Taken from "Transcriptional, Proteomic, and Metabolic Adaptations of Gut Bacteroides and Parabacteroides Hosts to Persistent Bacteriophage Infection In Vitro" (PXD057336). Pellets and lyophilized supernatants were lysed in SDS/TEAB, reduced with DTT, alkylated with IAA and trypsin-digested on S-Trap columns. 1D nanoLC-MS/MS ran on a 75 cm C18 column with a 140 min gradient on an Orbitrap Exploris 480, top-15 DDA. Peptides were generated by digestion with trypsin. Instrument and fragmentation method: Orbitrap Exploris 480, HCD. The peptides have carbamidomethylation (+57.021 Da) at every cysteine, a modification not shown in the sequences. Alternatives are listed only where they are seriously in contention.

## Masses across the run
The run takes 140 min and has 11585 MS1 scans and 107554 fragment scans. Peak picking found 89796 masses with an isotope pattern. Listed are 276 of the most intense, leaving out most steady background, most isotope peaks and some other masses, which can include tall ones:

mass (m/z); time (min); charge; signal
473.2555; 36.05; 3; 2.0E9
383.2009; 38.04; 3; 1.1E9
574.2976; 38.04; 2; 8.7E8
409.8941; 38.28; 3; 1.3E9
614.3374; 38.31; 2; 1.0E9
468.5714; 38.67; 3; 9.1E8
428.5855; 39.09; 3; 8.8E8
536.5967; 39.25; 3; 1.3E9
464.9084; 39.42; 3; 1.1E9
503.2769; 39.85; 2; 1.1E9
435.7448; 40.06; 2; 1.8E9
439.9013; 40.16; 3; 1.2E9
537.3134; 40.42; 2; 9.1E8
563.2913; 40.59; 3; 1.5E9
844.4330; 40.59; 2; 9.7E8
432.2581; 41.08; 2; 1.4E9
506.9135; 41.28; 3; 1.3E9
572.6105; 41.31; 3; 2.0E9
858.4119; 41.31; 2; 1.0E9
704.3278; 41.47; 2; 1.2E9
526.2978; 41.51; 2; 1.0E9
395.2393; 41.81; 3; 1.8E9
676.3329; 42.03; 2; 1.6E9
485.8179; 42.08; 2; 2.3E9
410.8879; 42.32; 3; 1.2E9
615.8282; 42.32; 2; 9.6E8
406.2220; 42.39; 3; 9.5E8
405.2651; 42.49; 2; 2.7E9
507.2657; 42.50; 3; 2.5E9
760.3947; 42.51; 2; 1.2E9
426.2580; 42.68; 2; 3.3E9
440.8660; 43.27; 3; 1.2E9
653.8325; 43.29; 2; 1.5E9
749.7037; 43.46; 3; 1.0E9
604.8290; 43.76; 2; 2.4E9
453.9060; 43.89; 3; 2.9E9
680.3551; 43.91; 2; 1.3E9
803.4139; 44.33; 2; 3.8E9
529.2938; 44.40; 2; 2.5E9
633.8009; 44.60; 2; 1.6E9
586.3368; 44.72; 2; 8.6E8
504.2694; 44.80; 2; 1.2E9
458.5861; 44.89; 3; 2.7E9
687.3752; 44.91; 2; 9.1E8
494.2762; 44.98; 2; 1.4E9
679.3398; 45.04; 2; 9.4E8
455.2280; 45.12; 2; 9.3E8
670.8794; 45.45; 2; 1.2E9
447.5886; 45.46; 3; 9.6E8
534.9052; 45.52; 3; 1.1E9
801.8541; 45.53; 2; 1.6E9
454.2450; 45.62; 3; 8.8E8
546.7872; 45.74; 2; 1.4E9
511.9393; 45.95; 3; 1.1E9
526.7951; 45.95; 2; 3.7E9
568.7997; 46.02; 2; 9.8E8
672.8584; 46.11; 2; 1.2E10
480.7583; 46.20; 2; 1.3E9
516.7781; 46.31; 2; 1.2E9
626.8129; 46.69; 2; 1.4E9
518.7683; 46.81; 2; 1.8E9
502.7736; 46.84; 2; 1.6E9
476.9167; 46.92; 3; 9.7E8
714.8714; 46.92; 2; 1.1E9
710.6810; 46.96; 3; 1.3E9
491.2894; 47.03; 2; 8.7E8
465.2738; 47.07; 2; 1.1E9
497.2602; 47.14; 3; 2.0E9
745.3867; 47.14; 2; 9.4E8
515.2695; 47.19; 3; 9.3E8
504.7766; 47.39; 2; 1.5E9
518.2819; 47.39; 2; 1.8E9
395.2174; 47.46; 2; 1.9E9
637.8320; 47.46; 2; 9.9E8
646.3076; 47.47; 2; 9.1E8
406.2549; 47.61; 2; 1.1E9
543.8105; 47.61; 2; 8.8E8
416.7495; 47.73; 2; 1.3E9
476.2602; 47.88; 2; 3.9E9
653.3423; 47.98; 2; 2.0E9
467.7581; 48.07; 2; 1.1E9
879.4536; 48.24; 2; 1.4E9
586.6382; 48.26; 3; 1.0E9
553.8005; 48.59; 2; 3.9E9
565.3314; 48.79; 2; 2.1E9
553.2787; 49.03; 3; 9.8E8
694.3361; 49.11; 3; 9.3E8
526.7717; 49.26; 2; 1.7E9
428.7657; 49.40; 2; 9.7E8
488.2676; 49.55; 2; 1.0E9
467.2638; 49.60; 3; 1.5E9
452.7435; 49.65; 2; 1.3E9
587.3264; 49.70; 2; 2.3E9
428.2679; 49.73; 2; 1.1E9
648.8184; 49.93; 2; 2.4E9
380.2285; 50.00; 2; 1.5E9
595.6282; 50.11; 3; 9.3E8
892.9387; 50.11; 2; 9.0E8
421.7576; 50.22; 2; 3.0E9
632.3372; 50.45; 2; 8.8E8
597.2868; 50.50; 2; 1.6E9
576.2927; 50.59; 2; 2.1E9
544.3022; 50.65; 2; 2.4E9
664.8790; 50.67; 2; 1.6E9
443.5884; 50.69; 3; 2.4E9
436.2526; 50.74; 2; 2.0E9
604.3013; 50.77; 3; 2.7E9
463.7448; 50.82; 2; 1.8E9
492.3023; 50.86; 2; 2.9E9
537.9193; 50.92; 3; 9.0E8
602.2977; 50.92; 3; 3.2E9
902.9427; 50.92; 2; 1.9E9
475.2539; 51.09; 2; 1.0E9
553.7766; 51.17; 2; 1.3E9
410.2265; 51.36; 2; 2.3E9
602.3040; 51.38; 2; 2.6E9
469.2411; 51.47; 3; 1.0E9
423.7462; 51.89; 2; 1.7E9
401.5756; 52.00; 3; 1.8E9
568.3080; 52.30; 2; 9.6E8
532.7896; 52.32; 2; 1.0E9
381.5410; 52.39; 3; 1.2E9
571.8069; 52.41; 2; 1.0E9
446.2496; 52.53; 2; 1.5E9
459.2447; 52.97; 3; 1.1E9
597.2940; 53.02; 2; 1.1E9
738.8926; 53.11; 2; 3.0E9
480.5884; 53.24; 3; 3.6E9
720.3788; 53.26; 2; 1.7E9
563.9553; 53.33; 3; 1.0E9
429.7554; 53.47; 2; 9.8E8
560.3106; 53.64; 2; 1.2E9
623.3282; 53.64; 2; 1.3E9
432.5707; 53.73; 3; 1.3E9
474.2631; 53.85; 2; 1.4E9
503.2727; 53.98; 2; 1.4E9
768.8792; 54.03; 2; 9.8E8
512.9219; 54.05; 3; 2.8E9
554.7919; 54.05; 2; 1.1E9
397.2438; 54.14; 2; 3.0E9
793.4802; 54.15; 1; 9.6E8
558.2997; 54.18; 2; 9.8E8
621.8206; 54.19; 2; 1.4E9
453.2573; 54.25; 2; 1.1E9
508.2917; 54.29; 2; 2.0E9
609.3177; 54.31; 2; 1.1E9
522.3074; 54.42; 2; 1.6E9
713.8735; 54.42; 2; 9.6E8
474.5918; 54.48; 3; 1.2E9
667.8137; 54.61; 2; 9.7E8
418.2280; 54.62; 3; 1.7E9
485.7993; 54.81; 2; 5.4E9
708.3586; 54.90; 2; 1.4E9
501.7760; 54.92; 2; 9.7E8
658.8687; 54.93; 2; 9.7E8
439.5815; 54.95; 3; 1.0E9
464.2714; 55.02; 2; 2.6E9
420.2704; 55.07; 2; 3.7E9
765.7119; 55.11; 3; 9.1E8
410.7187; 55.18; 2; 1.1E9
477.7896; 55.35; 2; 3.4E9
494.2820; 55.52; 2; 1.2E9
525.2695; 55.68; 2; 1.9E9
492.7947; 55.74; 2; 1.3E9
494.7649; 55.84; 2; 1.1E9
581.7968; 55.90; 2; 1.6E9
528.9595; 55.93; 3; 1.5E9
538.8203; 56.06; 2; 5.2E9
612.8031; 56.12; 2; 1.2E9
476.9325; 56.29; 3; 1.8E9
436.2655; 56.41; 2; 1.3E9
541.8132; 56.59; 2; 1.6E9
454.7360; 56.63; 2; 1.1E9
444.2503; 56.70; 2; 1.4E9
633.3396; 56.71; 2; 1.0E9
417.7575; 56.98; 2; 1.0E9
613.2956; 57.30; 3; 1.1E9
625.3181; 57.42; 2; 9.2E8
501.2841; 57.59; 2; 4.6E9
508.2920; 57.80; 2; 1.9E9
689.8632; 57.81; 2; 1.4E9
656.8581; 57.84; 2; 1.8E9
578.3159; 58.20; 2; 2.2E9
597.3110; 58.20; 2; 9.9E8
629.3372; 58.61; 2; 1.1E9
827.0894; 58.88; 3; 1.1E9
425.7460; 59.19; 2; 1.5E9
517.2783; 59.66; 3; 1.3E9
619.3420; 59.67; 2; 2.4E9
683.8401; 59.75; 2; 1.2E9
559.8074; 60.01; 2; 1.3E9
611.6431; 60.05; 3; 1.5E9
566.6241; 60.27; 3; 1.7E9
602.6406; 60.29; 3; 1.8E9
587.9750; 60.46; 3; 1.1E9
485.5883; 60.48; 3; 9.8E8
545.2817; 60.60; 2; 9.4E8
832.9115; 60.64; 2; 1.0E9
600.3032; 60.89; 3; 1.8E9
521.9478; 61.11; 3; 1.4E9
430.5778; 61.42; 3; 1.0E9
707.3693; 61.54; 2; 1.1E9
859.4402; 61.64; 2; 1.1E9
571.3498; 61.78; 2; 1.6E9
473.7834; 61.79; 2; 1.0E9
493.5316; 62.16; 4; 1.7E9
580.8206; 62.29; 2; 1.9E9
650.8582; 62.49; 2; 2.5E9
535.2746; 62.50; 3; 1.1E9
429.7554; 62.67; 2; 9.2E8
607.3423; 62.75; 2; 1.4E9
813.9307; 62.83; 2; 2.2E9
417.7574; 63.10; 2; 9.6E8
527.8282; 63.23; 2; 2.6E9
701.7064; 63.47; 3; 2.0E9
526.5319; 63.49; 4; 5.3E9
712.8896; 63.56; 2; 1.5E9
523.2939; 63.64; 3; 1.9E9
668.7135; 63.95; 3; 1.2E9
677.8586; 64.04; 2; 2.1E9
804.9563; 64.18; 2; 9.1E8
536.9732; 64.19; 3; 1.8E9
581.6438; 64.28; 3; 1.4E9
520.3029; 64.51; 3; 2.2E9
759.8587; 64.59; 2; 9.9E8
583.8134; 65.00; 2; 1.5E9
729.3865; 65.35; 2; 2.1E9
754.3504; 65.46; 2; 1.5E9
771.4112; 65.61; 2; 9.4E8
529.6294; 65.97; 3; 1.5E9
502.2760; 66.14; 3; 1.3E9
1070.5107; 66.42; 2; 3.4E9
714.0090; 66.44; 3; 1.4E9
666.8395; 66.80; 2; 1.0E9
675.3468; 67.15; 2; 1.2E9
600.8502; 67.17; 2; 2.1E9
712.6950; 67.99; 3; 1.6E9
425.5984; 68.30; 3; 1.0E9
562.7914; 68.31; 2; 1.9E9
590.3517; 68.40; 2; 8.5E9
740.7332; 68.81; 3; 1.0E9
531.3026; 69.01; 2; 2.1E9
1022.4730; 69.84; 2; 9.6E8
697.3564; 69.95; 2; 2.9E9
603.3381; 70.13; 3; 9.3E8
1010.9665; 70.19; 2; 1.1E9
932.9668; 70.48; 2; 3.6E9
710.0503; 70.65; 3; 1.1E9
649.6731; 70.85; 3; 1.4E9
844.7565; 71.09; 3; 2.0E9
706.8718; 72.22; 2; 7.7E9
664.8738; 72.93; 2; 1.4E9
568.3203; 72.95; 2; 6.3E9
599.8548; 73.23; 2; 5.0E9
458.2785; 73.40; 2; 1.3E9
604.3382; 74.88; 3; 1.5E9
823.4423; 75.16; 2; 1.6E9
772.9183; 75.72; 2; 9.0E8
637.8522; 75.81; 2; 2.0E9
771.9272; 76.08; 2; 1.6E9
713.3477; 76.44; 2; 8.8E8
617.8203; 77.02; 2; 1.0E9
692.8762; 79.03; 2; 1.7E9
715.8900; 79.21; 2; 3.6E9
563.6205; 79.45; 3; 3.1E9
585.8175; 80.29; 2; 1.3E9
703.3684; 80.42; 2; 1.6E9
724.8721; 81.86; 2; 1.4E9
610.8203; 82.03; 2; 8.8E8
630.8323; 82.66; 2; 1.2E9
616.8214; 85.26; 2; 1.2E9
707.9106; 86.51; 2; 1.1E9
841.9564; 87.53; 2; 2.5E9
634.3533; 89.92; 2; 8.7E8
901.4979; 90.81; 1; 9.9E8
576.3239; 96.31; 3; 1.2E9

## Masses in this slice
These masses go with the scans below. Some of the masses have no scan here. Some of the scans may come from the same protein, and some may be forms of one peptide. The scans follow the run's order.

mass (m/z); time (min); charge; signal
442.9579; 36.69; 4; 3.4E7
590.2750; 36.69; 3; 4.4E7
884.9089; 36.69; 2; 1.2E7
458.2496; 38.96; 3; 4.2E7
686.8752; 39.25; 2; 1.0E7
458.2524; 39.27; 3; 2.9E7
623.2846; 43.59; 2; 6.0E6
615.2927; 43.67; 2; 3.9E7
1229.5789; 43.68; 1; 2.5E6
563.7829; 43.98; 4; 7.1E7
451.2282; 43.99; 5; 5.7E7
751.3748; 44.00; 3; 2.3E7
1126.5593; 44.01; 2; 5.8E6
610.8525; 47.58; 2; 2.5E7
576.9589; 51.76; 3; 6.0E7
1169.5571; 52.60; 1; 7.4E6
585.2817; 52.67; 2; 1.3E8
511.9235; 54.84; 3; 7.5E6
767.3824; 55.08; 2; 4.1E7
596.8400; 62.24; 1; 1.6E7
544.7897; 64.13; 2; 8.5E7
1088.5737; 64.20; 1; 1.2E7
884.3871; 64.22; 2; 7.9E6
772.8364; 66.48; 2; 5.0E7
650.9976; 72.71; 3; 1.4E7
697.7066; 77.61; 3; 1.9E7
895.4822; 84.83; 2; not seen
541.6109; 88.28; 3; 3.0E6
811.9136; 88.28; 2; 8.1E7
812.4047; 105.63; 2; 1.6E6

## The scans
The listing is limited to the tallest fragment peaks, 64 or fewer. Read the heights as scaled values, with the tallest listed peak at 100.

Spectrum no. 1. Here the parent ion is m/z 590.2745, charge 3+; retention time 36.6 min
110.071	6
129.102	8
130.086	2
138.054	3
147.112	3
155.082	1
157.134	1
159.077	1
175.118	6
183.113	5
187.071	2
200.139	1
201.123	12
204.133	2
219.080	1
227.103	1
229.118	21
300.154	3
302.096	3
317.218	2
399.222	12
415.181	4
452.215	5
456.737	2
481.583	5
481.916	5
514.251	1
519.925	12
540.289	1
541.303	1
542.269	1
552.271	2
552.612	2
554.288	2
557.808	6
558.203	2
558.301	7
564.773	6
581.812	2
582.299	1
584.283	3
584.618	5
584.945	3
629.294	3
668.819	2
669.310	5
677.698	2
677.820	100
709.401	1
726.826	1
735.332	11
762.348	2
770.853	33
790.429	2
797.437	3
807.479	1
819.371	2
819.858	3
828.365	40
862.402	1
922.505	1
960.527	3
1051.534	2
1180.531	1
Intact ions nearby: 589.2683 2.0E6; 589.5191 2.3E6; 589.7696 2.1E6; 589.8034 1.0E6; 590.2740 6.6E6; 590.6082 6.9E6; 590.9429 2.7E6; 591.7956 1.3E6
Matched peaks: [(175.12, "y1"), (542.27, "y4"), (797.44, "y6"), (399.22, "y6^2"), (456.74, "y7^2"), (564.77, "y9^2"), (629.29, "y10^2"), (677.82, "y11^2"), (735.33, "y12^2"), (770.85, "y13^2"), (828.37, "y14^2"), (229.12, "b2"), (300.15, "b3"), (415.18, "b4"), (668.82, "y11-18^2"), (669.31, "y11-17^2"), (726.83, "y12-17^2"), (819.86, "y14-17^2"), (201.12, "a2"), (159.08, "int(DA-28)"), (187.07, "int(DA)"), (227.10, "int(PE)"), (302.10, "int(DAD)"), (558.20, "int(PESED)"), (110.07, "immonium H")]
Interpretation: IDADPESEDVRHTER (prob. 99%)
Source protein: Vitamin B12-dependent ribonucleotide reductase (DWX27_15670, A0A3E4KYZ8, Bacteroides intestinalis)

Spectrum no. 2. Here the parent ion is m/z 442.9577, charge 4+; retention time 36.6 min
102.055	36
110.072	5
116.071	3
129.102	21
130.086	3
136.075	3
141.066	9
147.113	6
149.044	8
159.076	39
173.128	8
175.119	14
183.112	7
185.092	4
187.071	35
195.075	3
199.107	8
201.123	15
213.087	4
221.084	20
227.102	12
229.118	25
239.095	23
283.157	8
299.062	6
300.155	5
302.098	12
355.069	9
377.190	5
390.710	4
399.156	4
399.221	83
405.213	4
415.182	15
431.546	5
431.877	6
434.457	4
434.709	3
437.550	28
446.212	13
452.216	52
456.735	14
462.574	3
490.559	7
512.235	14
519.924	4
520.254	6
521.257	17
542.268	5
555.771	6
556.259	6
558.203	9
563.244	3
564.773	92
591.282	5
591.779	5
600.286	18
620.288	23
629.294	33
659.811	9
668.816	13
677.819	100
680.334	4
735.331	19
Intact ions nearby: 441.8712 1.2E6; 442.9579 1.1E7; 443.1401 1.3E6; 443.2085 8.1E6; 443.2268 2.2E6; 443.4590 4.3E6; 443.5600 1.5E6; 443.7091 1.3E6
Same neutral mass as scan 1, at another charge and at about the same time. The peaks in common include that scan's y1, y4, y6^2, y7^2, y9^2, y10^2, y11^2 and y12^2.
Matched peaks: [(175.12, "y1"), (405.21, "y3"), (542.27, "y4"), (399.22, "y6^2"), (456.74, "y7^2"), (521.26, "y8^2"), (564.77, "y9^2"), (629.29, "y10^2"), (677.82, "y11^2"), (452.22, "y11^3"), (735.33, "y12^2"), (490.56, "y12^3"), (229.12, "b2"), (300.16, "b3"), (415.18, "b4"), (512.24, "b5"), (390.71, "y6-17^2"), (555.77, "y9-18^2"), (556.26, "y9-17^2"), (620.29, "y10-18^2"), (668.82, "y11-18^2"), (201.12, "a2"), (159.08, "int(DA-28)"), (185.09, "int(DP-28)"), (187.07, "int(DA)"), (199.11, "int(PE-28)"), (213.09, "int(DP)"), (227.10, "int(PE)"), (302.10, "int(DAD)"), (558.20, "int(PESED)"), (102.06, "immonium E"), (110.07, "immonium H")]
Interpretation: IDADPESEDVRHTER (prob. 99%)
Source protein: Vitamin B12-dependent ribonucleotide reductase (DWX27_15670, A0A3E4KYZ8, Bacteroides intestinalis)

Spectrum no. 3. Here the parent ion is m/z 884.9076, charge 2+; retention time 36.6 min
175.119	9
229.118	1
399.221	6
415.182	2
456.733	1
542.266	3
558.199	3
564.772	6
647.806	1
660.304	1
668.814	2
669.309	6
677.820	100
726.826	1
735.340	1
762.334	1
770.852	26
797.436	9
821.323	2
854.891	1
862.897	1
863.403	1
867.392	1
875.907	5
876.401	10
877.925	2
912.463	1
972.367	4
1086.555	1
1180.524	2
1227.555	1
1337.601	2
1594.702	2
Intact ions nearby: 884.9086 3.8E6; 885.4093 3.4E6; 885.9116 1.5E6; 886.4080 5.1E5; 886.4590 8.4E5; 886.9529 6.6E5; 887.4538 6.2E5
Same neutral mass as scan 1, at another charge and at about the same time. Recurring here: that scan's y1, y4, y6, y7^2, y9^2, y11^2, y12^2 and y13^2.
Matched peaks: [(175.12, "y1"), (542.27, "y4"), (797.44, "y6"), (912.46, "y7"), (456.73, "y7^2"), (564.77, "y9^2"), (677.82, "y11^2"), (735.34, "y12^2"), (770.85, "y13^2"), (229.12, "b2"), (415.18, "b4"), (1227.56, "b11"), (1594.70, "b14"), (1337.60, "y11-17"), (668.81, "y11-18^2"), (669.31, "y11-17^2"), (726.83, "y12-17^2"), (762.33, "y13-17^2"), (875.91, "p-18^2"), (876.40, "p-17^2"), (558.20, "int(PESED)")]
Interpretation: IDADPESEDVRHTER (prob. 99%)
Source protein: Vitamin B12-dependent ribonucleotide reductase (DWX27_15670, A0A3E4KYZ8, Bacteroides intestinalis)

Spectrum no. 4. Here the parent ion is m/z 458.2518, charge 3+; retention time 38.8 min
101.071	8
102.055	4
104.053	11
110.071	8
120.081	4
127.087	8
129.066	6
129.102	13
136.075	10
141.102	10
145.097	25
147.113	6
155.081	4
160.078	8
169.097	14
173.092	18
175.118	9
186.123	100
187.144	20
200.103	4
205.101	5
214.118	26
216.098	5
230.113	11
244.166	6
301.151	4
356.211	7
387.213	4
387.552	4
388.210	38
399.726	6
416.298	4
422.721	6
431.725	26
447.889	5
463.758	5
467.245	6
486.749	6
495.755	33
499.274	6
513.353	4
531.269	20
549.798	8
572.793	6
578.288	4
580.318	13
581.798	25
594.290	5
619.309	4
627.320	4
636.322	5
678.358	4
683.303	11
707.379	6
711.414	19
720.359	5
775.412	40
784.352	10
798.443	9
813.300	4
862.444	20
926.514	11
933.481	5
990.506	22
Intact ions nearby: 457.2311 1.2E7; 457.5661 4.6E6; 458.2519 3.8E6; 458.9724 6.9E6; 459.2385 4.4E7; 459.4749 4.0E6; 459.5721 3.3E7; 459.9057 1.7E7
Matched peaks: [(147.11, "y1"), (244.17, "y2"), (513.35, "y4"), (580.32, "y10^2"), (214.12, "b3"), (636.32, "b7"), (129.10, "y1-18"), (186.12, "a3"), (110.07, "immonium H")]
Interpretation: GGVGHDLSHIRPK (prob. 90%)
Source protein: Vitamin B12-dependent ribonucleotide reductase (DWX27_15670, A0A3E4KYZ8, Bacteroides intestinalis)
Looks chimeric with: NVTAGASPM[+15.9949]DIKR (3+, m/z 459.24): y1 175.12, y3 416.30, y5 678.36, y6 775.41, y7 862.44, y8 933.48, y9 990.51

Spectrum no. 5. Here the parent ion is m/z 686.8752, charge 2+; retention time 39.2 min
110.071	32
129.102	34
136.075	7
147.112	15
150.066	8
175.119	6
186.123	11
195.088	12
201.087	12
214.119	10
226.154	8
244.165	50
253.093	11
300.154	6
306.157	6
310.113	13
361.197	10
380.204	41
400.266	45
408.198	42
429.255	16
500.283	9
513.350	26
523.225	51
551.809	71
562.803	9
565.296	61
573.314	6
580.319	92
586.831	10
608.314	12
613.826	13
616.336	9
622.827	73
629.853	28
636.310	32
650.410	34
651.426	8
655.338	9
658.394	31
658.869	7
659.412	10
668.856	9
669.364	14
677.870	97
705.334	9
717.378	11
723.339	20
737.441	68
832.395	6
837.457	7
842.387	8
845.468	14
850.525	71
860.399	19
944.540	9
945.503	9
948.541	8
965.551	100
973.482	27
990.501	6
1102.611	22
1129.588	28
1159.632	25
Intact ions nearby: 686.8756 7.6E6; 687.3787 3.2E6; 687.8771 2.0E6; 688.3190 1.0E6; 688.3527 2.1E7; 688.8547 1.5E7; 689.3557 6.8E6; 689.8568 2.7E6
Same neutral mass as scan 4, at another charge and at about the same time. Recurring here: scan 4's b3, b7, y1, y2, y4 and y10^2.
Matched peaks: [(147.11, "y1"), (244.17, "y2"), (400.27, "y3"), (513.35, "y4"), (650.41, "y5"), (737.44, "y6"), (850.53, "y7"), (965.55, "y8"), (1102.61, "y9"), (551.81, "y9^2"), (1159.63, "y10"), (580.32, "y10^2"), (629.85, "y11^2"), (214.12, "b3"), (408.20, "b5"), (523.23, "b6"), (636.31, "b7"), (723.34, "b8"), (860.40, "b9"), (973.48, "b10"), (1129.59, "b11"), (565.30, "b11^2"), (613.83, "b12^2"), (129.10, "y1-18"), (226.15, "y2-18"), (705.33, "b8-18"), (842.39, "b9-18"), (186.12, "a3"), (380.20, "a5"), (608.31, "a7"), (677.87, "p-18^2"), (195.09, "int(GH)"), (253.09, "int(HD)"), (310.11, "int(GHD)"), (110.07, "immonium H")]
Interpretation: GGVGHDLSHIRPK (prob. 99%)
Source protein: Vitamin B12-dependent ribonucleotide reductase (DWX27_15670, A0A3E4KYZ8, Bacteroides intestinalis)

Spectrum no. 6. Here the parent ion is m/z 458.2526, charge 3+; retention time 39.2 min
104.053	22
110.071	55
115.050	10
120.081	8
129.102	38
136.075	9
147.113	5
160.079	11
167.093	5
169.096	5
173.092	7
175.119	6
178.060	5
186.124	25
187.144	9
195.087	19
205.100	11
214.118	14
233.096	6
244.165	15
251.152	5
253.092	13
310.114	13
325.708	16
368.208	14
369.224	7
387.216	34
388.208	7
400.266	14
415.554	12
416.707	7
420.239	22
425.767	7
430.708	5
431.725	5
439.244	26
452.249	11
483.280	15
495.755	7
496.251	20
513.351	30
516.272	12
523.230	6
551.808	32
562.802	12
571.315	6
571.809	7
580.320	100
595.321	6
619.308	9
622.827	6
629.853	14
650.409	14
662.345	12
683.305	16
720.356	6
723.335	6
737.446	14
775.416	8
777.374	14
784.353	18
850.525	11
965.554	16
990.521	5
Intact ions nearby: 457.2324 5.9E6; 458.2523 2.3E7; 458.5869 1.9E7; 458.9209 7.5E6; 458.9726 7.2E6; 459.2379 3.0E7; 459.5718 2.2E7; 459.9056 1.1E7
The same neutral mass as scan 5, in a different charge state and at about the same time. Shared peaks include that scan's y4, y5, y6, y7, y8, y9^2, y10^2 and y11^2.
Matched peaks: [(147.11, "y1"), (244.17, "y2"), (400.27, "y3"), (513.35, "y4"), (650.41, "y5"), (325.71, "y5^2"), (737.45, "y6"), (369.22, "y6^2"), (850.53, "y7"), (425.77, "y7^2"), (965.55, "y8"), (483.28, "y8^2"), (551.81, "y9^2"), (580.32, "y10^2"), (387.22, "y10^3"), (629.85, "y11^2"), (420.24, "y11^3"), (439.24, "y12^3"), (115.05, "b2"), (214.12, "b3"), (523.23, "b6"), (723.34, "b8"), (430.71, "b9^2"), (129.10, "y1-18"), (571.32, "y10-18^2"), (571.81, "y10-17^2"), (186.12, "a3"), (452.25, "p-18^3"), (167.09, "int(GH-28)"), (195.09, "int(GH)"), (251.15, "int(HI)"), (253.09, "int(HD)"), (310.11, "int(GHD)"), (110.07, "immonium H")]
Interpretation: GGVGHDLSHIRPK (prob. 99%)
Source protein: Vitamin B12-dependent ribonucleotide reductase (DWX27_15670, A0A3E4KYZ8, Bacteroides intestinalis)

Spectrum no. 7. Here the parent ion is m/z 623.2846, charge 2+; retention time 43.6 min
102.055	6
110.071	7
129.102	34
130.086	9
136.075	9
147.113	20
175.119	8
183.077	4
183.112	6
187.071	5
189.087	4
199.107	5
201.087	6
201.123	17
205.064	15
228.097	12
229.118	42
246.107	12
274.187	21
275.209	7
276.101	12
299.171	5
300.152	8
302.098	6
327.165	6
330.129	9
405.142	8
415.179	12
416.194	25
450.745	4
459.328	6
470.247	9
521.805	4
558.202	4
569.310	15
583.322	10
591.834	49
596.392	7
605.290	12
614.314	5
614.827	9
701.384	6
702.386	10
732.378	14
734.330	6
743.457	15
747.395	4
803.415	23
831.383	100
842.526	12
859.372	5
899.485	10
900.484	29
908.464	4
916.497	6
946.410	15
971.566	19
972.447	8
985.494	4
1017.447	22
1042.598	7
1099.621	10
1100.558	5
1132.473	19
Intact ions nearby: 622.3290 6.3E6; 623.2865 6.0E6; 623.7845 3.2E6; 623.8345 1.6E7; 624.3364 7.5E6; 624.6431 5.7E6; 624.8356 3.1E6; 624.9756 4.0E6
Compared with scan 3, the neutral mass is about 523.25 Da lighter. Shared peaks include scan 3's b2, b4 and y1. Shifted by that mass, divided by the ion's charge: scan 3's y6 to 274.19 (y2 here), y11^2 to 416.19 (y7^2 here).
Matched peaks: [(175.12, "y1"), (274.19, "y2"), (605.29, "y5"), (734.33, "y6"), (831.38, "y7"), (416.19, "y7^2"), (946.41, "y8"), (1017.45, "y9"), (1132.47, "y10"), (229.12, "b2"), (300.15, "b3"), (415.18, "b4"), (201.12, "a2"), (302.10, "int(DAD)"), (558.20, "int(PESED)"), (102.06, "immonium E")]
Interpretation: IDADPESEDVR (prob. 99%)
Source protein: Vitamin B12-dependent ribonucleotide reductase (DWX27_15670, A0A3E4KYZ8, Bacteroides intestinalis)
Looks chimeric with: M[+15.9949]GAEVFHALKK (2+, m/z 623.83): y1 147.11, b2 205.06, y2 275.21, b3 276.10, b4 405.14, y4 459.33, y6 743.46, y7 842.53, b8 859.37, y8 971.57, y9 1042.60, y10 1099.62, b10 1100.56

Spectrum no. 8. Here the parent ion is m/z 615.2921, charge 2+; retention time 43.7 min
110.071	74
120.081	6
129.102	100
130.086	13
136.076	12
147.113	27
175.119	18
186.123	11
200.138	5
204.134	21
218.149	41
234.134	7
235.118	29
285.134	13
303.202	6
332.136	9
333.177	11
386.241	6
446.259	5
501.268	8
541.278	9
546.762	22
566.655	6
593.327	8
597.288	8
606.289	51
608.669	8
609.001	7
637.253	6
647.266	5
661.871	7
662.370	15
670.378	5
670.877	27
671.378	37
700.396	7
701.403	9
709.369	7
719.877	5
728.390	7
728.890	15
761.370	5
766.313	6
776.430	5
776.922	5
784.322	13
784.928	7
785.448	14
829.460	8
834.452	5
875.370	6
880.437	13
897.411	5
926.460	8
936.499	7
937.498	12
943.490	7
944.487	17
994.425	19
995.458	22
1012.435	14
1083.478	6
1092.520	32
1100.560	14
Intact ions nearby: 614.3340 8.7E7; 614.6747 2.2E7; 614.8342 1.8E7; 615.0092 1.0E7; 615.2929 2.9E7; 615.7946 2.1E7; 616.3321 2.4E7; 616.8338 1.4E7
Matched peaks: [(147.11, "y1"), (218.15, "y2"), (333.18, "y3"), (446.26, "y4"), (593.33, "y5"), (880.44, "y8"), (995.46, "y9"), (1092.52, "y10"), (546.76, "y10^2"), (235.12, "b2"), (637.25, "b6"), (784.32, "b7"), (897.41, "b8"), (1012.44, "b9"), (1083.48, "b10"), (129.10, "y1-18"), (130.09, "y1-17"), (200.14, "y2-18"), (332.14, "b3-18"), (766.31, "b7-18"), (994.43, "b9-18"), (606.29, "p-18^2"), (647.27, "int(PDSEAF)"), (110.07, "immonium H"), (120.08, "immonium F")]
Interpretation: HPDSEAFIDAK (prob. 99%)
Source protein: Vitamin B12-dependent ribonucleotide reductase (DWX27_15670, A0A3E4KYZ8, Bacteroides intestinalis)

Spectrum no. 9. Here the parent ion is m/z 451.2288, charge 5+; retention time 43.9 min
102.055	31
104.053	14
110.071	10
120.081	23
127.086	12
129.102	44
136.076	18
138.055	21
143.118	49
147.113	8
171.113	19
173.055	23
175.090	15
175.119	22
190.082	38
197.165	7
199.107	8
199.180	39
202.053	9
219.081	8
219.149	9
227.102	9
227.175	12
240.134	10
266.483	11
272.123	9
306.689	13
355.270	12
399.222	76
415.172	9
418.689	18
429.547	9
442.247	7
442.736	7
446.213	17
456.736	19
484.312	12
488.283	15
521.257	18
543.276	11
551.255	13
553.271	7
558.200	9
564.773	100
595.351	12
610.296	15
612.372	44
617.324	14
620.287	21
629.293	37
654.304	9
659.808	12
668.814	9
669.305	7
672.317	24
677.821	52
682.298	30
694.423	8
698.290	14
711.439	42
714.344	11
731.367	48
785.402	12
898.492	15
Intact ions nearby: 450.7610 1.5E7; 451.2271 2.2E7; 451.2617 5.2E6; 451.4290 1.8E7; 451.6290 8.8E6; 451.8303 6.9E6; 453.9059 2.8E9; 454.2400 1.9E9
Against scan 2, this peptide measures about 483.31 Da heavier. Shared peaks include scan 2's y1, y6^2, y7^2, y8^2, y9^2, y10^2 and y11^2. Moved by the same mass: scan 2's b4 to 898.49 (b8 here).
Matched peaks: [(175.12, "y1"), (399.22, "y6^2"), (266.48, "y6^3"), (456.74, "y7^2"), (521.26, "y8^2"), (564.77, "y9^2"), (629.29, "y10^2"), (677.82, "y11^2"), (227.18, "b2"), (484.31, "b4"), (898.49, "b8"), (620.29, "y10-18^2"), (668.81, "y11-18^2"), (669.31, "y11-17^2"), (199.18, "a2"), (558.20, "int(PESED)"), (102.06, "immonium E"), (110.07, "immonium H")]
Interpretation: IIEKIDADPESEDVRHTER (prob. 99%)
Source protein: Vitamin B12-dependent ribonucleotide reductase (DWX27_15670, A0A3E4KYZ8, Bacteroides intestinalis)

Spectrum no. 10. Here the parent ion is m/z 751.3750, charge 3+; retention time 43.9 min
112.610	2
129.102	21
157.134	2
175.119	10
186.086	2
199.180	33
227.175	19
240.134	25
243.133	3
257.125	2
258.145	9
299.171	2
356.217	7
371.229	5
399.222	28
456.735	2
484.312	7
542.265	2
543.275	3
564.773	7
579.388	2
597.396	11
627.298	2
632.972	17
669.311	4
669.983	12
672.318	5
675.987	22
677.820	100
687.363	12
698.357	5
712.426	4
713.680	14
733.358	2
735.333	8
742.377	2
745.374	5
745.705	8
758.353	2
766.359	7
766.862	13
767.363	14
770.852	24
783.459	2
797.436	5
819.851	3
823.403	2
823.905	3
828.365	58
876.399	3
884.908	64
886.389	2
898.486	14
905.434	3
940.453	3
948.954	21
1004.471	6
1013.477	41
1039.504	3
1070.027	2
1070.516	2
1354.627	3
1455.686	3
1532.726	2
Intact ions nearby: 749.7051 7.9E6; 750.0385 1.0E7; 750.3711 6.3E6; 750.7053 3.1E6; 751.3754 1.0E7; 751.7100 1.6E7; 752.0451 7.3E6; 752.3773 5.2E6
Same neutral mass as scan 9, in a different charge state and at about the same time. Recurring here: that scan's b2, b4, b8, y1, y6^2, y7^2, y9^2 and y11^2.
Matched peaks: [(175.12, "y1"), (542.27, "y4"), (797.44, "y6"), (399.22, "y6^2"), (456.74, "y7^2"), (564.77, "y9^2"), (1354.63, "y11"), (677.82, "y11^2"), (735.33, "y12^2"), (770.85, "y13^2"), (828.37, "y14^2"), (884.91, "y15^2"), (948.95, "y16^2"), (632.97, "y16^3"), (1013.48, "y17^2"), (675.99, "y17^3"), (1070.03, "y18^2"), (713.68, "y18^3"), (227.18, "b2"), (356.22, "b3"), (484.31, "b4"), (597.40, "b5"), (712.43, "b6"), (783.46, "b7"), (898.49, "b8"), (1455.69, "b13"), (1039.50, "b18^2"), (669.31, "y11-17^2"), (819.85, "y14-17^2"), (876.40, "y15-17^2"), (1004.47, "y17-18^2"), (579.39, "b5-18"), (199.18, "a2"), (745.37, "p-18^3"), (745.71, "p-17^3"), (240.13, "int(EK-18)"), (243.13, "int(IE)"), (258.15, "int(EK)"), (371.23, "int(IEK)")]
Interpretation: IIEKIDADPESEDVRHTER (prob. 99%)
Source protein: Vitamin B12-dependent ribonucleotide reductase (DWX27_15670, A0A3E4KYZ8, Bacteroides intestinalis)

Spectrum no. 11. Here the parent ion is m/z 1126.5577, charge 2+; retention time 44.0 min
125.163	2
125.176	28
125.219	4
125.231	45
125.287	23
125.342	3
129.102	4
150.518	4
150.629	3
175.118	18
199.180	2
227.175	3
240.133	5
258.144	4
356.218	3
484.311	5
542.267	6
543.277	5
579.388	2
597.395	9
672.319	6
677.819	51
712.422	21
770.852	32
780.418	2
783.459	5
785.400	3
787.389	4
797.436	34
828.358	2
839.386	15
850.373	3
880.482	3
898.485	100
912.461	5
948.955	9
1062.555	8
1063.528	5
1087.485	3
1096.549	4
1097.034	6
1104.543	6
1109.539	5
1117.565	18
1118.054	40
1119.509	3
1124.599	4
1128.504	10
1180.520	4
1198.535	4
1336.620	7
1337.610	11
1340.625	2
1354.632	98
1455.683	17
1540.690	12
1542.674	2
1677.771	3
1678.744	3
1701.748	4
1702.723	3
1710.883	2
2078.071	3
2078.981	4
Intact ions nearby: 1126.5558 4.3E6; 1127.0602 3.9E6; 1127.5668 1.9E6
The same neutral mass as scan 10, at another charge and at about the same time. Recurring here: that scan's y1, y4, y6, y11, y11^2, y13^2, y14^2 and y16^2.
Matched peaks: [(175.12, "y1"), (542.27, "y4"), (797.44, "y6"), (912.46, "y7"), (1354.63, "y11"), (677.82, "y11^2"), (1540.69, "y13"), (770.85, "y13^2"), (828.36, "y14^2"), (948.96, "y16^2"), (227.18, "b2"), (356.22, "b3"), (484.31, "b4"), (597.40, "b5"), (712.42, "b6"), (783.46, "b7"), (898.49, "b8"), (1455.68, "b13"), (1336.62, "y11-18"), (1337.61, "y11-17"), (579.39, "b5-18"), (880.48, "b8-18"), (199.18, "a2"), (1118.05, "p-17^2"), (240.13, "int(EK-18)"), (258.14, "int(EK)")]
Interpretation: IIEKIDADPESEDVRHTER (prob. 99%)
Source protein: Vitamin B12-dependent ribonucleotide reductase (DWX27_15670, A0A3E4KYZ8, Bacteroides intestinalis)

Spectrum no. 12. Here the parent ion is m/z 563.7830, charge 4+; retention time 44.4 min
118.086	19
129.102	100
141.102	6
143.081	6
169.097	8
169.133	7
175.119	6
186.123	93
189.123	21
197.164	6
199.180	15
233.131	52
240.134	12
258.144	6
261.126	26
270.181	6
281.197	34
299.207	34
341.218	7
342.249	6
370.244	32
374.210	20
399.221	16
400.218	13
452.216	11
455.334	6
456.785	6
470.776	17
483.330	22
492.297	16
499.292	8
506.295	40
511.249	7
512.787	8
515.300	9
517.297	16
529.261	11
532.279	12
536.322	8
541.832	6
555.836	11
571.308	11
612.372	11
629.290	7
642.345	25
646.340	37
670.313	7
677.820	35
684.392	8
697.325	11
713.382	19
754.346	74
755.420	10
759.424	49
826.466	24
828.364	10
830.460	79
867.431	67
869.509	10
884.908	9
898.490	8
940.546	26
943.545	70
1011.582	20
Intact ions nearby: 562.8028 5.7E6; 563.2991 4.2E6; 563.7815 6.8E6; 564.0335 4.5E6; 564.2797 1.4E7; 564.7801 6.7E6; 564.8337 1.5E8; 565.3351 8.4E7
The same neutral mass as scan 10, at another charge and at about the same time. Shared peaks include that scan's b8, y1, y6^2, y11^2, y14^2 and y15^2.
Matched peaks: [(175.12, "y1"), (399.22, "y6^2"), (629.29, "y10^2"), (677.82, "y11^2"), (452.22, "y11^3"), (828.36, "y14^2"), (884.91, "y15^2"), (898.49, "b8"), (199.18, "a2")]
Interpretation: IIEKIDADPESEDVRHTER (prob. 90%)
Source protein: Vitamin B12-dependent ribonucleotide reductase (DWX27_15670, A0A3E4KYZ8, Bacteroides intestinalis)

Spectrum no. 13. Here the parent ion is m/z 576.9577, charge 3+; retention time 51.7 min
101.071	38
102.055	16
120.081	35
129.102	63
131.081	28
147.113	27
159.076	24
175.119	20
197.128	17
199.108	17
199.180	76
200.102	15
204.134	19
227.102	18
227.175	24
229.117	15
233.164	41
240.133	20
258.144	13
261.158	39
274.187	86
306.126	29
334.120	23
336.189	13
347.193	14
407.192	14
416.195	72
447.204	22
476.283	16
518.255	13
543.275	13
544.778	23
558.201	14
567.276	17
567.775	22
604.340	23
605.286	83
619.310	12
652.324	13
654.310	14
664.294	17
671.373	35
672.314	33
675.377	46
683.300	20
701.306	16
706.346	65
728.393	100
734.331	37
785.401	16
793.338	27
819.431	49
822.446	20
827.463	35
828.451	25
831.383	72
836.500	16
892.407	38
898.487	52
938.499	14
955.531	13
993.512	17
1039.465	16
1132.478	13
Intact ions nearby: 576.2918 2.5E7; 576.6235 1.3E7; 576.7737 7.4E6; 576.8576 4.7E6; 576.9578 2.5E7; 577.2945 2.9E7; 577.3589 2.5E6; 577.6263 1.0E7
Against scan 7, this peptide measures about 483.30 Da heavier. The peaks in common include scan 7's y1, y2, y5, y6, y7, y7^2 and y10. Shifted by that mass: that scan's b4 to 898.49 (b8 here).
Matched peaks: [(175.12, "y1"), (274.19, "y2"), (518.26, "y4"), (605.29, "y5"), (734.33, "y6"), (831.38, "y7"), (416.20, "y7^2"), (1132.48, "y10"), (227.18, "b2"), (898.49, "b8"), (407.19, "y7-18^2"), (199.18, "a2"), (558.20, "int(PESED)"), (102.06, "immonium E")]
Interpretation: IIEKIDADPESEDVR (prob. 99%)
Source protein: Vitamin B12-dependent ribonucleotide reductase (DWX27_15670, A0A3E4KYZ8, Bacteroides intestinalis)
Looks chimeric with: SAGNFAQLTSR (2+, m/z 576.29): b2 159.08, y4 476.28, y5 604.34, y6 675.38, y7 822.45, y9 993.51

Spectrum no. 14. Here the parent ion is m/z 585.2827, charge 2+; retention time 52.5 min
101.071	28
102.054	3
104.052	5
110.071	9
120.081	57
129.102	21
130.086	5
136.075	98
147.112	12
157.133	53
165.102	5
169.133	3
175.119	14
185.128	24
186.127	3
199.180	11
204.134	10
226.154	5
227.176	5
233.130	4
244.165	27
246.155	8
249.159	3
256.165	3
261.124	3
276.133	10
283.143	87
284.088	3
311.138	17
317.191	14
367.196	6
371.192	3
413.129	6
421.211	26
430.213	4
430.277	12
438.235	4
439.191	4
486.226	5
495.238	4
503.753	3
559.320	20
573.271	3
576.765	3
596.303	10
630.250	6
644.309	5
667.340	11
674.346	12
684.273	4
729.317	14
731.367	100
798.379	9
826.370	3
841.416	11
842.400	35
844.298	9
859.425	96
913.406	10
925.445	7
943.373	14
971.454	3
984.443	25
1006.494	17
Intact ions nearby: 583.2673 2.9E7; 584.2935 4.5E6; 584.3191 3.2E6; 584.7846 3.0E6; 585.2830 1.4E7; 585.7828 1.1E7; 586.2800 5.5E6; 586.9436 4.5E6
Matched peaks: [(175.12, "y1"), (246.16, "y2"), (317.19, "y3"), (430.28, "y4"), (559.32, "y5"), (674.35, "y6"), (731.37, "y7"), (859.43, "y8"), (430.21, "y8^2"), (1006.49, "y9"), (503.75, "y9^2"), (311.14, "b2"), (841.42, "y8-18"), (842.40, "y8-17"), (421.21, "y8-18^2"), (495.24, "y9-17^2"), (283.14, "a2"), (576.77, "p-17^2"), (157.13, "int(LA-28)"), (185.13, "int(LA)"), (256.17, "int(LAA)"), (276.13, "int(FQ)"), (101.07, "immonium Q"), (102.05, "immonium E"), (120.08, "immonium F"), (136.08, "immonium Y")]
Interpretation: YFQGDELAAR (prob. 99%)
Source protein: Vitamin B12-dependent ribonucleotide reductase (DWX27_15670, A0A3E4KYZ8, Bacteroides intestinalis)

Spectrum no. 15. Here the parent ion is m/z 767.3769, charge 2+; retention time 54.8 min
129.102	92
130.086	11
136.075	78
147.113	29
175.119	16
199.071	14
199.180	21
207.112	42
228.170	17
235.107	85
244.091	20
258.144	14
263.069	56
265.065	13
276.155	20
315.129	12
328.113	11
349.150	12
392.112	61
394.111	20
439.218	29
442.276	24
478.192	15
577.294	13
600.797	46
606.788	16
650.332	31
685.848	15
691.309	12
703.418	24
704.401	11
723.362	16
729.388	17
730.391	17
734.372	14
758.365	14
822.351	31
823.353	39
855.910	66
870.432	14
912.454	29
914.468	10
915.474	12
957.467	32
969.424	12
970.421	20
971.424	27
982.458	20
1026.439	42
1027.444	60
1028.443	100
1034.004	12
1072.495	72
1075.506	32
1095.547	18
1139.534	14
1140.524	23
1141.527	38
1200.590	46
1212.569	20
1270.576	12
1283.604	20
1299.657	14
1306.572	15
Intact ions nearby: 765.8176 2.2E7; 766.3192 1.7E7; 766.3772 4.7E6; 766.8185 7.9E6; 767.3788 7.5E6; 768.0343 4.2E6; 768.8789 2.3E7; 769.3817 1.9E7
Matched peaks: [(147.11, "y1"), (276.16, "y2"), (439.22, "y3"), (723.36, "y6"), (870.43, "y7"), (957.47, "y8"), (1072.50, "y9"), (1200.59, "y10"), (600.80, "y10^2"), (1299.66, "y11"), (650.33, "y11^2"), (685.85, "y12^2"), (235.11, "b2"), (577.29, "b5"), (982.46, "b9"), (1095.55, "b10"), (129.10, "y1-18"), (130.09, "y1-17"), (258.14, "y2-18"), (207.11, "a2"), (136.08, "immonium Y")]
Interpretation: YAVKDSFGNIYEK (prob. 90%)
Source protein: Vitamin B12-dependent ribonucleotide reductase (DWX27_15670, A0A3E4KYZ8, Bacteroides intestinalis)
Looks chimeric with: M[+15.9949]DELGFGNCTNTR (2+, m/z 765.82): y1 175.12, b2 263.07, b3 392.11, y7 822.35, y8 969.42, y9 1026.44

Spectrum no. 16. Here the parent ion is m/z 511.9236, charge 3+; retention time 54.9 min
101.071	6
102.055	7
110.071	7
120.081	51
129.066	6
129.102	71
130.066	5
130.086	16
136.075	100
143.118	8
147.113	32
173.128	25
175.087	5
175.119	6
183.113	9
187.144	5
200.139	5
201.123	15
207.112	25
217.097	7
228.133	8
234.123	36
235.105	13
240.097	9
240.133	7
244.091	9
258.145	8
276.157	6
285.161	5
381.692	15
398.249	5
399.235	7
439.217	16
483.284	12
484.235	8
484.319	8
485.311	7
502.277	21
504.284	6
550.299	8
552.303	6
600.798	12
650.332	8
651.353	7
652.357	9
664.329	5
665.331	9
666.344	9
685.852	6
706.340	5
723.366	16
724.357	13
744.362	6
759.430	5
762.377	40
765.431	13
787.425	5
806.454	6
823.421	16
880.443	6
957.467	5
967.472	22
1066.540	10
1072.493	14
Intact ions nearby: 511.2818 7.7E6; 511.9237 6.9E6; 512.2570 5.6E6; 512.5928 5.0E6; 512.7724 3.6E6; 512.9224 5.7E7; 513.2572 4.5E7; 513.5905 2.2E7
Same neutral mass as scan 15, in a different charge state and at about the same time. Shared peaks include that scan's y2, y3, y6, y8, y9, y10^2, y11^2 and y12^2.
Matched peaks: [(147.11, "y1"), (276.16, "y2"), (439.22, "y3"), (552.30, "y4"), (666.34, "y5"), (723.37, "y6"), (957.47, "y8"), (1072.49, "y9"), (600.80, "y10^2"), (650.33, "y11^2"), (685.85, "y12^2"), (235.11, "b2"), (664.33, "b6"), (129.10, "y1-18"), (130.09, "y1-17"), (258.15, "y2-18"), (130.07, "y2-17^2"), (706.34, "y6-17"), (217.10, "b2-18"), (207.11, "a2"), (200.14, "int(NI-28)"), (228.13, "int(NI)"), (102.06, "immonium E"), (120.08, "immonium F"), (136.08, "immonium Y")]
Interpretation: YAVKDSFGNIYEK (prob. 99%)
Source protein: Vitamin B12-dependent ribonucleotide reductase (DWX27_15670, A0A3E4KYZ8, Bacteroides intestinalis)

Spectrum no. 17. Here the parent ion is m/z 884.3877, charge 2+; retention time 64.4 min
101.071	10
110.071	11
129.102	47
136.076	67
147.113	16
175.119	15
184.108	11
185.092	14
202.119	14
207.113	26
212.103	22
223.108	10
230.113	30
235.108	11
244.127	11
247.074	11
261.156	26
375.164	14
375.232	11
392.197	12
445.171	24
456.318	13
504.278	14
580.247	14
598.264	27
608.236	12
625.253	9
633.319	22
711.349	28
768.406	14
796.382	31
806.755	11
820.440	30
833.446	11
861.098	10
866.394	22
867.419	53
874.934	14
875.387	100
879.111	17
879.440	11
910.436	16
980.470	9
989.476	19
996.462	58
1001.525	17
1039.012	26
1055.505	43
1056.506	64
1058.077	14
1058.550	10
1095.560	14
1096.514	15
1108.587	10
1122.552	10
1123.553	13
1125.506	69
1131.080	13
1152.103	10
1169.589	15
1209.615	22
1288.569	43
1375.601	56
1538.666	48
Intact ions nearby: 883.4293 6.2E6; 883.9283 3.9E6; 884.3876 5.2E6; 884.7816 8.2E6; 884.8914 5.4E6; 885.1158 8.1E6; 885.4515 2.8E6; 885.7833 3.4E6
Matched peaks: [(175.12, "y1"), (375.23, "y3"), (504.28, "y4"), (633.32, "y5"), (796.38, "y6"), (867.42, "y7"), (996.46, "y8"), (1125.51, "y9"), (1288.57, "y10"), (1375.60, "y11"), (1538.67, "y12"), (230.11, "b2"), (212.10, "b2-18"), (375.16, "b3-18"), (101.07, "a1"), (202.12, "a2"), (875.39, "p-18^2"), (207.11, "int(AY-28)"), (235.11, "int(AY)"), (136.08, "immonium Y")]
Interpretation: QTYSYEEAYEESLR (prob. 99%)
Source protein: Vitamin B12-dependent ribonucleotide reductase (DWX27_15670, A0A3E4KYZ8, Bacteroides intestinalis)

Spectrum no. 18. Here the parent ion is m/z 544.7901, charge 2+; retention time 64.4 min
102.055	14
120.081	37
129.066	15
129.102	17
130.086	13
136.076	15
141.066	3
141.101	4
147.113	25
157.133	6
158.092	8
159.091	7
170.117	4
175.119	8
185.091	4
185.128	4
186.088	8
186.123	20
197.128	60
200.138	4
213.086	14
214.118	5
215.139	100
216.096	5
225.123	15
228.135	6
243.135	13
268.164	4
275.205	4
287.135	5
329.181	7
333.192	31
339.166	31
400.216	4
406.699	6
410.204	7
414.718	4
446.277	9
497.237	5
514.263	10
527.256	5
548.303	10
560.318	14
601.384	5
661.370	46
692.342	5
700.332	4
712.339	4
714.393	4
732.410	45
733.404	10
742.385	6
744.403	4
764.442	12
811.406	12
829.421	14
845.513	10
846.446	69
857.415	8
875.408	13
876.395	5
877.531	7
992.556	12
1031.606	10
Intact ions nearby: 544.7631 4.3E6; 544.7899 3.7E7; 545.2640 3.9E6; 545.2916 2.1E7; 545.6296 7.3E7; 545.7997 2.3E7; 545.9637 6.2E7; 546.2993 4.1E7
Matched peaks: [(147.11, "y1"), (333.19, "y2"), (446.28, "y3"), (560.32, "y4"), (661.37, "y5"), (732.41, "y6"), (846.45, "y7"), (243.14, "b2"), (129.10, "y1-18"), (130.09, "y1-17"), (714.39, "y6-18"), (829.42, "y7-17"), (414.72, "y7-18^2"), (225.12, "b2-18"), (339.17, "b3-18"), (410.20, "b4-18"), (102.06, "a1"), (215.14, "a2"), (329.18, "a3"), (158.09, "int(NA-28)"), (186.09, "int(NA)"), (200.14, "int(IN-28)"), (216.10, "int(TN)"), (228.14, "int(IN)"), (287.14, "int(NAT)"), (400.22, "int(INAT)"), (159.09, "immonium W")]
Interpretation: EINATNLWK (prob. 99%)
Source protein: Vitamin B12-dependent ribonucleotide reductase (DWX27_15670, A0A3E4KYZ8, Bacteroides intestinalis)

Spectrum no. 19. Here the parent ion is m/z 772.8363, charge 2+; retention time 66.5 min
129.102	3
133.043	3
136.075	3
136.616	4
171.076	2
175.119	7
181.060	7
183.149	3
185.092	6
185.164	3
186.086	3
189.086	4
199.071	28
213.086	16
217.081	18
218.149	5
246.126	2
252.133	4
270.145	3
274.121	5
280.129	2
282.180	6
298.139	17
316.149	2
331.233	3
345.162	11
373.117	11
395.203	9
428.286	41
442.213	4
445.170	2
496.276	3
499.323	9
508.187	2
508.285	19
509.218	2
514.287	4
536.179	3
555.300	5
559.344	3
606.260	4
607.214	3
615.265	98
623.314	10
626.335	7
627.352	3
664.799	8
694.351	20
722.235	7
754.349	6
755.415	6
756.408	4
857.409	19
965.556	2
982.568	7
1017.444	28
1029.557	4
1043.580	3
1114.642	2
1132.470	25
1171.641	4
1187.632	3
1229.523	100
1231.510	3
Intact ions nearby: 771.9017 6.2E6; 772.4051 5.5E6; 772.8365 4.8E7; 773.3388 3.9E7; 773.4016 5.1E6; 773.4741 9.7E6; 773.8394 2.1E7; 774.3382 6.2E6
Matched peaks: [(175.12, "y1"), (395.20, "y3"), (508.29, "y4"), (623.31, "y5"), (694.35, "y6"), (857.41, "y7"), (1017.44, "y8"), (1132.47, "y9"), (1229.52, "y10"), (615.27, "y10^2"), (664.80, "y11^2"), (217.08, "b2"), (316.15, "b3"), (606.26, "y10-18^2"), (199.07, "b2-18"), (298.14, "b3-18"), (189.09, "a2"), (185.09, "int(PD-28)"), (213.09, "int(PD)"), (373.12, "int(PDC)"), (536.18, "int(PDCY)"), (607.21, "int(PDCYA)"), (133.04, "immonium C(cam)"), (136.08, "immonium Y")]
Interpretation: ESVPDCYADLGYR (prob. 99%)
Source protein: Vitamin B12-dependent ribonucleotide reductase (DWX27_15670, A0A3E4KYZ8, Bacteroides intestinalis)

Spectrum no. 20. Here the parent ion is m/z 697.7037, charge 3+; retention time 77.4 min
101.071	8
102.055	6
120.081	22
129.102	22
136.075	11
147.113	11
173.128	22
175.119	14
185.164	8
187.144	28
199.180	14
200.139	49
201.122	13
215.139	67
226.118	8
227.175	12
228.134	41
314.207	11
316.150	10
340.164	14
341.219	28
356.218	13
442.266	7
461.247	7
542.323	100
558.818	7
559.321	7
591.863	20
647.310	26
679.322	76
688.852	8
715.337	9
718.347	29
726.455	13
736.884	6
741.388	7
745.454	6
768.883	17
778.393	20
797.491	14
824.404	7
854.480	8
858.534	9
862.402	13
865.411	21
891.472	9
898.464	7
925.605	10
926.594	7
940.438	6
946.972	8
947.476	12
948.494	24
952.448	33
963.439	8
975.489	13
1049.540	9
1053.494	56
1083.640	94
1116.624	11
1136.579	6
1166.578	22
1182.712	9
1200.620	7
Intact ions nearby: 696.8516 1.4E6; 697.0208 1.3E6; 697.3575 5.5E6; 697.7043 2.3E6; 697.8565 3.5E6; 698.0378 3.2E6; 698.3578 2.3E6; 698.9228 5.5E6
Matched peaks: [(175.12, "y1"), (679.32, "y5"), (340.16, "y5^2"), (778.39, "y6"), (891.47, "y7"), (948.49, "y8"), (1049.54, "y9"), (1136.58, "y10"), (741.39, "b8"), (854.48, "b9"), (1200.62, "b13"), (102.06, "immonium E"), (120.08, "immonium F")]
Interpretation: GSPVKNSALTSTGLVPFMER (prob. 90%)
Source protein: Vitamin B12-dependent ribonucleotide reductase (DWX27_15670, A0A3E4KYZ8, Bacteroides intestinalis)
Looks chimeric with: NLLTSFAGESQAR (2+, m/z 697.35): b2 228.13, b3 341.22, b4 442.27, y4 461.25, y6 647.31, y7 718.35, y8 865.41, y9 952.45, y10 1053.49, y11 1166.58

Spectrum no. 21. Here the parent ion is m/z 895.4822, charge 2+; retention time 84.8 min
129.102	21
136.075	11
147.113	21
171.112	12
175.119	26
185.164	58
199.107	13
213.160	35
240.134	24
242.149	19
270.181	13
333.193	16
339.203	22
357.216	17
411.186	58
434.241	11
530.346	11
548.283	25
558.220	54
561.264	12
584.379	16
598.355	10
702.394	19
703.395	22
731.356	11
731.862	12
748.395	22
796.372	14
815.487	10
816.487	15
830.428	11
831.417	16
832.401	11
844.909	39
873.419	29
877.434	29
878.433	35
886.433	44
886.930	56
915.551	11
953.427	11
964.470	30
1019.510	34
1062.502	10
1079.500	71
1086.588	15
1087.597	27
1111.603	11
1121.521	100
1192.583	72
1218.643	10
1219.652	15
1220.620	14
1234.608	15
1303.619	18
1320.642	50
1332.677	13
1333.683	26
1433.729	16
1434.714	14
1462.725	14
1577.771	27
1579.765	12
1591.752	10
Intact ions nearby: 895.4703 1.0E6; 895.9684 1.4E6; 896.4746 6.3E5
Matched peaks: [(147.11, "y1"), (333.19, "y2"), (434.24, "y3"), (548.28, "y4"), (748.40, "y6"), (877.43, "y7"), (964.47, "y8"), (1079.50, "y9"), (1192.58, "y10"), (1320.64, "y11"), (1433.73, "y12"), (1577.77, "y14"), (213.16, "b2"), (270.18, "b3"), (357.22, "b4"), (598.36, "b6"), (129.10, "y1-18"), (1303.62, "y11-17"), (339.20, "b4-18"), (185.16, "a2")]
Interpretation: LVGSLQLN[+0.9840]SESINTWK (prob. 90%)
Source protein: a variant or close relative of Vitamin B12-dependent ribonucleotide reductase (DWX27_15670, A0A3E4KYZ8, Bacteroides intestinalis)

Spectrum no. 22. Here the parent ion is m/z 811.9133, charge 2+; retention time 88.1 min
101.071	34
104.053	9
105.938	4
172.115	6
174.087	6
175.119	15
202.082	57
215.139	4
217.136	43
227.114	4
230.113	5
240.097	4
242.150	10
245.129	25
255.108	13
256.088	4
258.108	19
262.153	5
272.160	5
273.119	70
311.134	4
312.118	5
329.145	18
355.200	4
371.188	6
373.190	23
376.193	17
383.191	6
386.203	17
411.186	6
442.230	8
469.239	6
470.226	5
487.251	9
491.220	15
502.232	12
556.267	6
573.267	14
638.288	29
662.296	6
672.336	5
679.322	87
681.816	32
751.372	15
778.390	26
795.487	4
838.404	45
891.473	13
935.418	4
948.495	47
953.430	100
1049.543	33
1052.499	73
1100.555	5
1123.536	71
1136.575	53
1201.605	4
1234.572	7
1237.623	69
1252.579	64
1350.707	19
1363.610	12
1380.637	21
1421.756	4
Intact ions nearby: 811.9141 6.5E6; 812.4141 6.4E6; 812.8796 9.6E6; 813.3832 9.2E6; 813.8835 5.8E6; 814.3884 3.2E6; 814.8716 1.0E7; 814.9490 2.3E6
Relative to scan 20, this peptide measures about 468.28 Da lighter. The peaks in common include that scan's y1, y5, y6, y7, y8, y9 and y10. Moved by the same mass: scan 20's b9 to 386.20 (b4 here).
Matched peaks: [(175.12, "y1"), (679.32, "y5"), (778.39, "y6"), (891.47, "y7"), (948.50, "y8"), (1049.54, "y9"), (1136.58, "y10"), (1237.62, "y11"), (1350.71, "y12"), (1421.76, "y13"), (202.08, "b2"), (273.12, "b3"), (386.20, "b4"), (487.25, "b5"), (662.30, "y5-17"), (255.11, "b3-18"), (469.24, "b5-18"), (470.23, "b5-17"), (556.27, "b6-18"), (174.09, "a2"), (215.14, "int(LT)"), (245.13, "int(PF)"), (272.16, "int(SAL)"), (104.05, "immonium M")]
Interpretation: NSALTSTGLVPFMER (prob. 99%)
Source protein: Vitamin B12-dependent ribonucleotide reductase (DWX27_15670, A0A3E4KYZ8, Bacteroides intestinalis)
Looks chimeric with: MLQEAVDSLFDNSR (2+, m/z 812.88): y2 262.15, b3 373.19, y3 376.19, y4 491.22, b4 502.23, b5 573.27, y5 638.29, b6 672.34, y6 751.37, y7 838.40, y8 953.43, y9 1052.50, y10 1123.54, y11 1252.58, b12 1363.61, y12 1380.64

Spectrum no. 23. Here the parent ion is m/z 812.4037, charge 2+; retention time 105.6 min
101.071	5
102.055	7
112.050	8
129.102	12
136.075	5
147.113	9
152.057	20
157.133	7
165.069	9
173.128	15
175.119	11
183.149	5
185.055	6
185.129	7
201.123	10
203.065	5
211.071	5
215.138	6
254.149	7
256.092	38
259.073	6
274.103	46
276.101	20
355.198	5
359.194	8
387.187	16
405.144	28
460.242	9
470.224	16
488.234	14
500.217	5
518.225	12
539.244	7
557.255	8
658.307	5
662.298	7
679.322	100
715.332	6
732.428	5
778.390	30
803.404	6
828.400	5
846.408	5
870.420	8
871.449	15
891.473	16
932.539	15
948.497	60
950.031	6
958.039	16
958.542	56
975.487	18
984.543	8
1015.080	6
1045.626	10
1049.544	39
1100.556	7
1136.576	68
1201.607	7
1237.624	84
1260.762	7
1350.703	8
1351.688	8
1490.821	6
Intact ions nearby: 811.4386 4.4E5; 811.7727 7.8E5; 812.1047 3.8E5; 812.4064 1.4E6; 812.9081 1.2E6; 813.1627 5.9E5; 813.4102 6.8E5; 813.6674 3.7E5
Relative to scan 22, this peptide measures about 0.98 Da heavier. Shared peaks include that scan's y5, y6, y7, y8, y9, y10, y11 and y12. Moved by the same mass: that scan's b2 to 203.07, b3 to 274.10, b4 to 387.19, b5 to 488.23.
Matched peaks: [(175.12, "y1"), (679.32, "y5"), (778.39, "y6"), (891.47, "y7"), (948.50, "y8"), (1049.54, "y9"), (1136.58, "y10"), (1237.62, "y11"), (1350.70, "y12"), (203.07, "b2"), (274.10, "b3"), (387.19, "b4"), (488.23, "b5"), (662.30, "y5-17"), (185.06, "b2-18"), (256.09, "b3-18"), (470.22, "b5-18"), (557.26, "b6-18"), (658.31, "b7-18"), (359.19, "a4"), (460.24, "a5"), (803.40, "p-18^2"), (157.13, "int(AL-28)"), (185.13, "int(AL)"), (215.14, "int(LT)"), (102.06, "immonium E")]
Interpretation: N[+0.9840]SALTSTGLVPFMER (prob. 99%)
Source protein: Vitamin B12-dependent ribonucleotide reductase (DWX27_15670, A0A3E4KYZ8, Bacteroides intestinalis)

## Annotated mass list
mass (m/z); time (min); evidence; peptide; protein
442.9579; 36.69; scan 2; IDADPESEDVRHTER; Vitamin B12-dependent ribonucleotide reductase (A0A3E4KYZ8)
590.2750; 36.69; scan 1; IDADPESEDVRHTER; Vitamin B12-dependent ribonucleotide reductase (A0A3E4KYZ8)
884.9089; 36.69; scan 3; IDADPESEDVRHTER; Vitamin B12-dependent ribonucleotide reductase (A0A3E4KYZ8)
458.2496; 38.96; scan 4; GGVGHDLSHIRPK; Vitamin B12-dependent ribonucleotide reductase (A0A3E4KYZ8)
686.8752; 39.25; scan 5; GGVGHDLSHIRPK; Vitamin B12-dependent ribonucleotide reductase (A0A3E4KYZ8)
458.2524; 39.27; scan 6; GGVGHDLSHIRPK; Vitamin B12-dependent ribonucleotide reductase (A0A3E4KYZ8)
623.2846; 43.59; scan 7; IDADPESEDVR; Vitamin B12-dependent ribonucleotide reductase (A0A3E4KYZ8)
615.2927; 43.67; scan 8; HPDSEAFIDAK; Vitamin B12-dependent ribonucleotide reductase (A0A3E4KYZ8)
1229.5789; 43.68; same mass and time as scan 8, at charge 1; HPDSEAFIDAK; Vitamin B12-dependent ribonucleotide reductase (A0A3E4KYZ8)
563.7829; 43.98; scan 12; IIEKIDADPESEDVRHTER; Vitamin B12-dependent ribonucleotide reductase (A0A3E4KYZ8)
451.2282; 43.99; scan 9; IIEKIDADPESEDVRHTER; Vitamin B12-dependent ribonucleotide reductase (A0A3E4KYZ8)
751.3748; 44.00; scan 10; IIEKIDADPESEDVRHTER; Vitamin B12-dependent ribonucleotide reductase (A0A3E4KYZ8)
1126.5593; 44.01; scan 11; IIEKIDADPESEDVRHTER; Vitamin B12-dependent ribonucleotide reductase (A0A3E4KYZ8)
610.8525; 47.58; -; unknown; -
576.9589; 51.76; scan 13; IIEKIDADPESEDVR; Vitamin B12-dependent ribonucleotide reductase (A0A3E4KYZ8)
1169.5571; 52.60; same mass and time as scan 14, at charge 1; YFQGDELAAR; Vitamin B12-dependent ribonucleotide reductase (A0A3E4KYZ8)
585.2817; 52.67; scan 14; YFQGDELAAR; Vitamin B12-dependent ribonucleotide reductase (A0A3E4KYZ8)
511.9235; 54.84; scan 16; YAVKDSFGNIYEK; Vitamin B12-dependent ribonucleotide reductase (A0A3E4KYZ8)
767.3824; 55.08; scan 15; YAVKDSFGNIYEK; Vitamin B12-dependent ribonucleotide reductase (A0A3E4KYZ8)
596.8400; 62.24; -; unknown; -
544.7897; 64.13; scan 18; EINATNLWK; Vitamin B12-dependent ribonucleotide reductase (A0A3E4KYZ8)
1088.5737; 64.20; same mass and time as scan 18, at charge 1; EINATNLWK; Vitamin B12-dependent ribonucleotide reductase (A0A3E4KYZ8)
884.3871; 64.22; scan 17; QTYSYEEAYEESLR; Vitamin B12-dependent ribonucleotide reductase (A0A3E4KYZ8)
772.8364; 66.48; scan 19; ESVPDCYADLGYR; Vitamin B12-dependent ribonucleotide reductase (A0A3E4KYZ8)
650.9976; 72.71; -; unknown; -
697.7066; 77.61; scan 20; GSPVKNSALTSTGLVPFMER; Vitamin B12-dependent ribonucleotide reductase (A0A3E4KYZ8)
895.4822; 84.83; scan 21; LVGSLQLN[+0.9840]SESINTWK; a variant or close relative of Vitamin B12-dependent ribonucleotide reductase (A0A3E4KYZ8)
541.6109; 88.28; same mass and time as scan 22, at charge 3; NSALTSTGLVPFMER; Vitamin B12-dependent ribonucleotide reductase (A0A3E4KYZ8)
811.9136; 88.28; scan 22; NSALTSTGLVPFMER; Vitamin B12-dependent ribonucleotide reductase (A0A3E4KYZ8)
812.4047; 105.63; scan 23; N[+0.9840]SALTSTGLVPFMER; Vitamin B12-dependent ribonucleotide reductase (A0A3E4KYZ8)

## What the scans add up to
- Scans 1, 2, 3, 4, 5, 6, 7, 8, 9, 10, 11, 12, 13, 14, 15, 16, 17, 18, 19, 20, 21, 22 and 23: 14 peptides of Vitamin B12-dependent ribonucleotide reductase (DWX27_15670, A0A3E4KYZ8, Bacteroides intestinalis) or of its close relatives.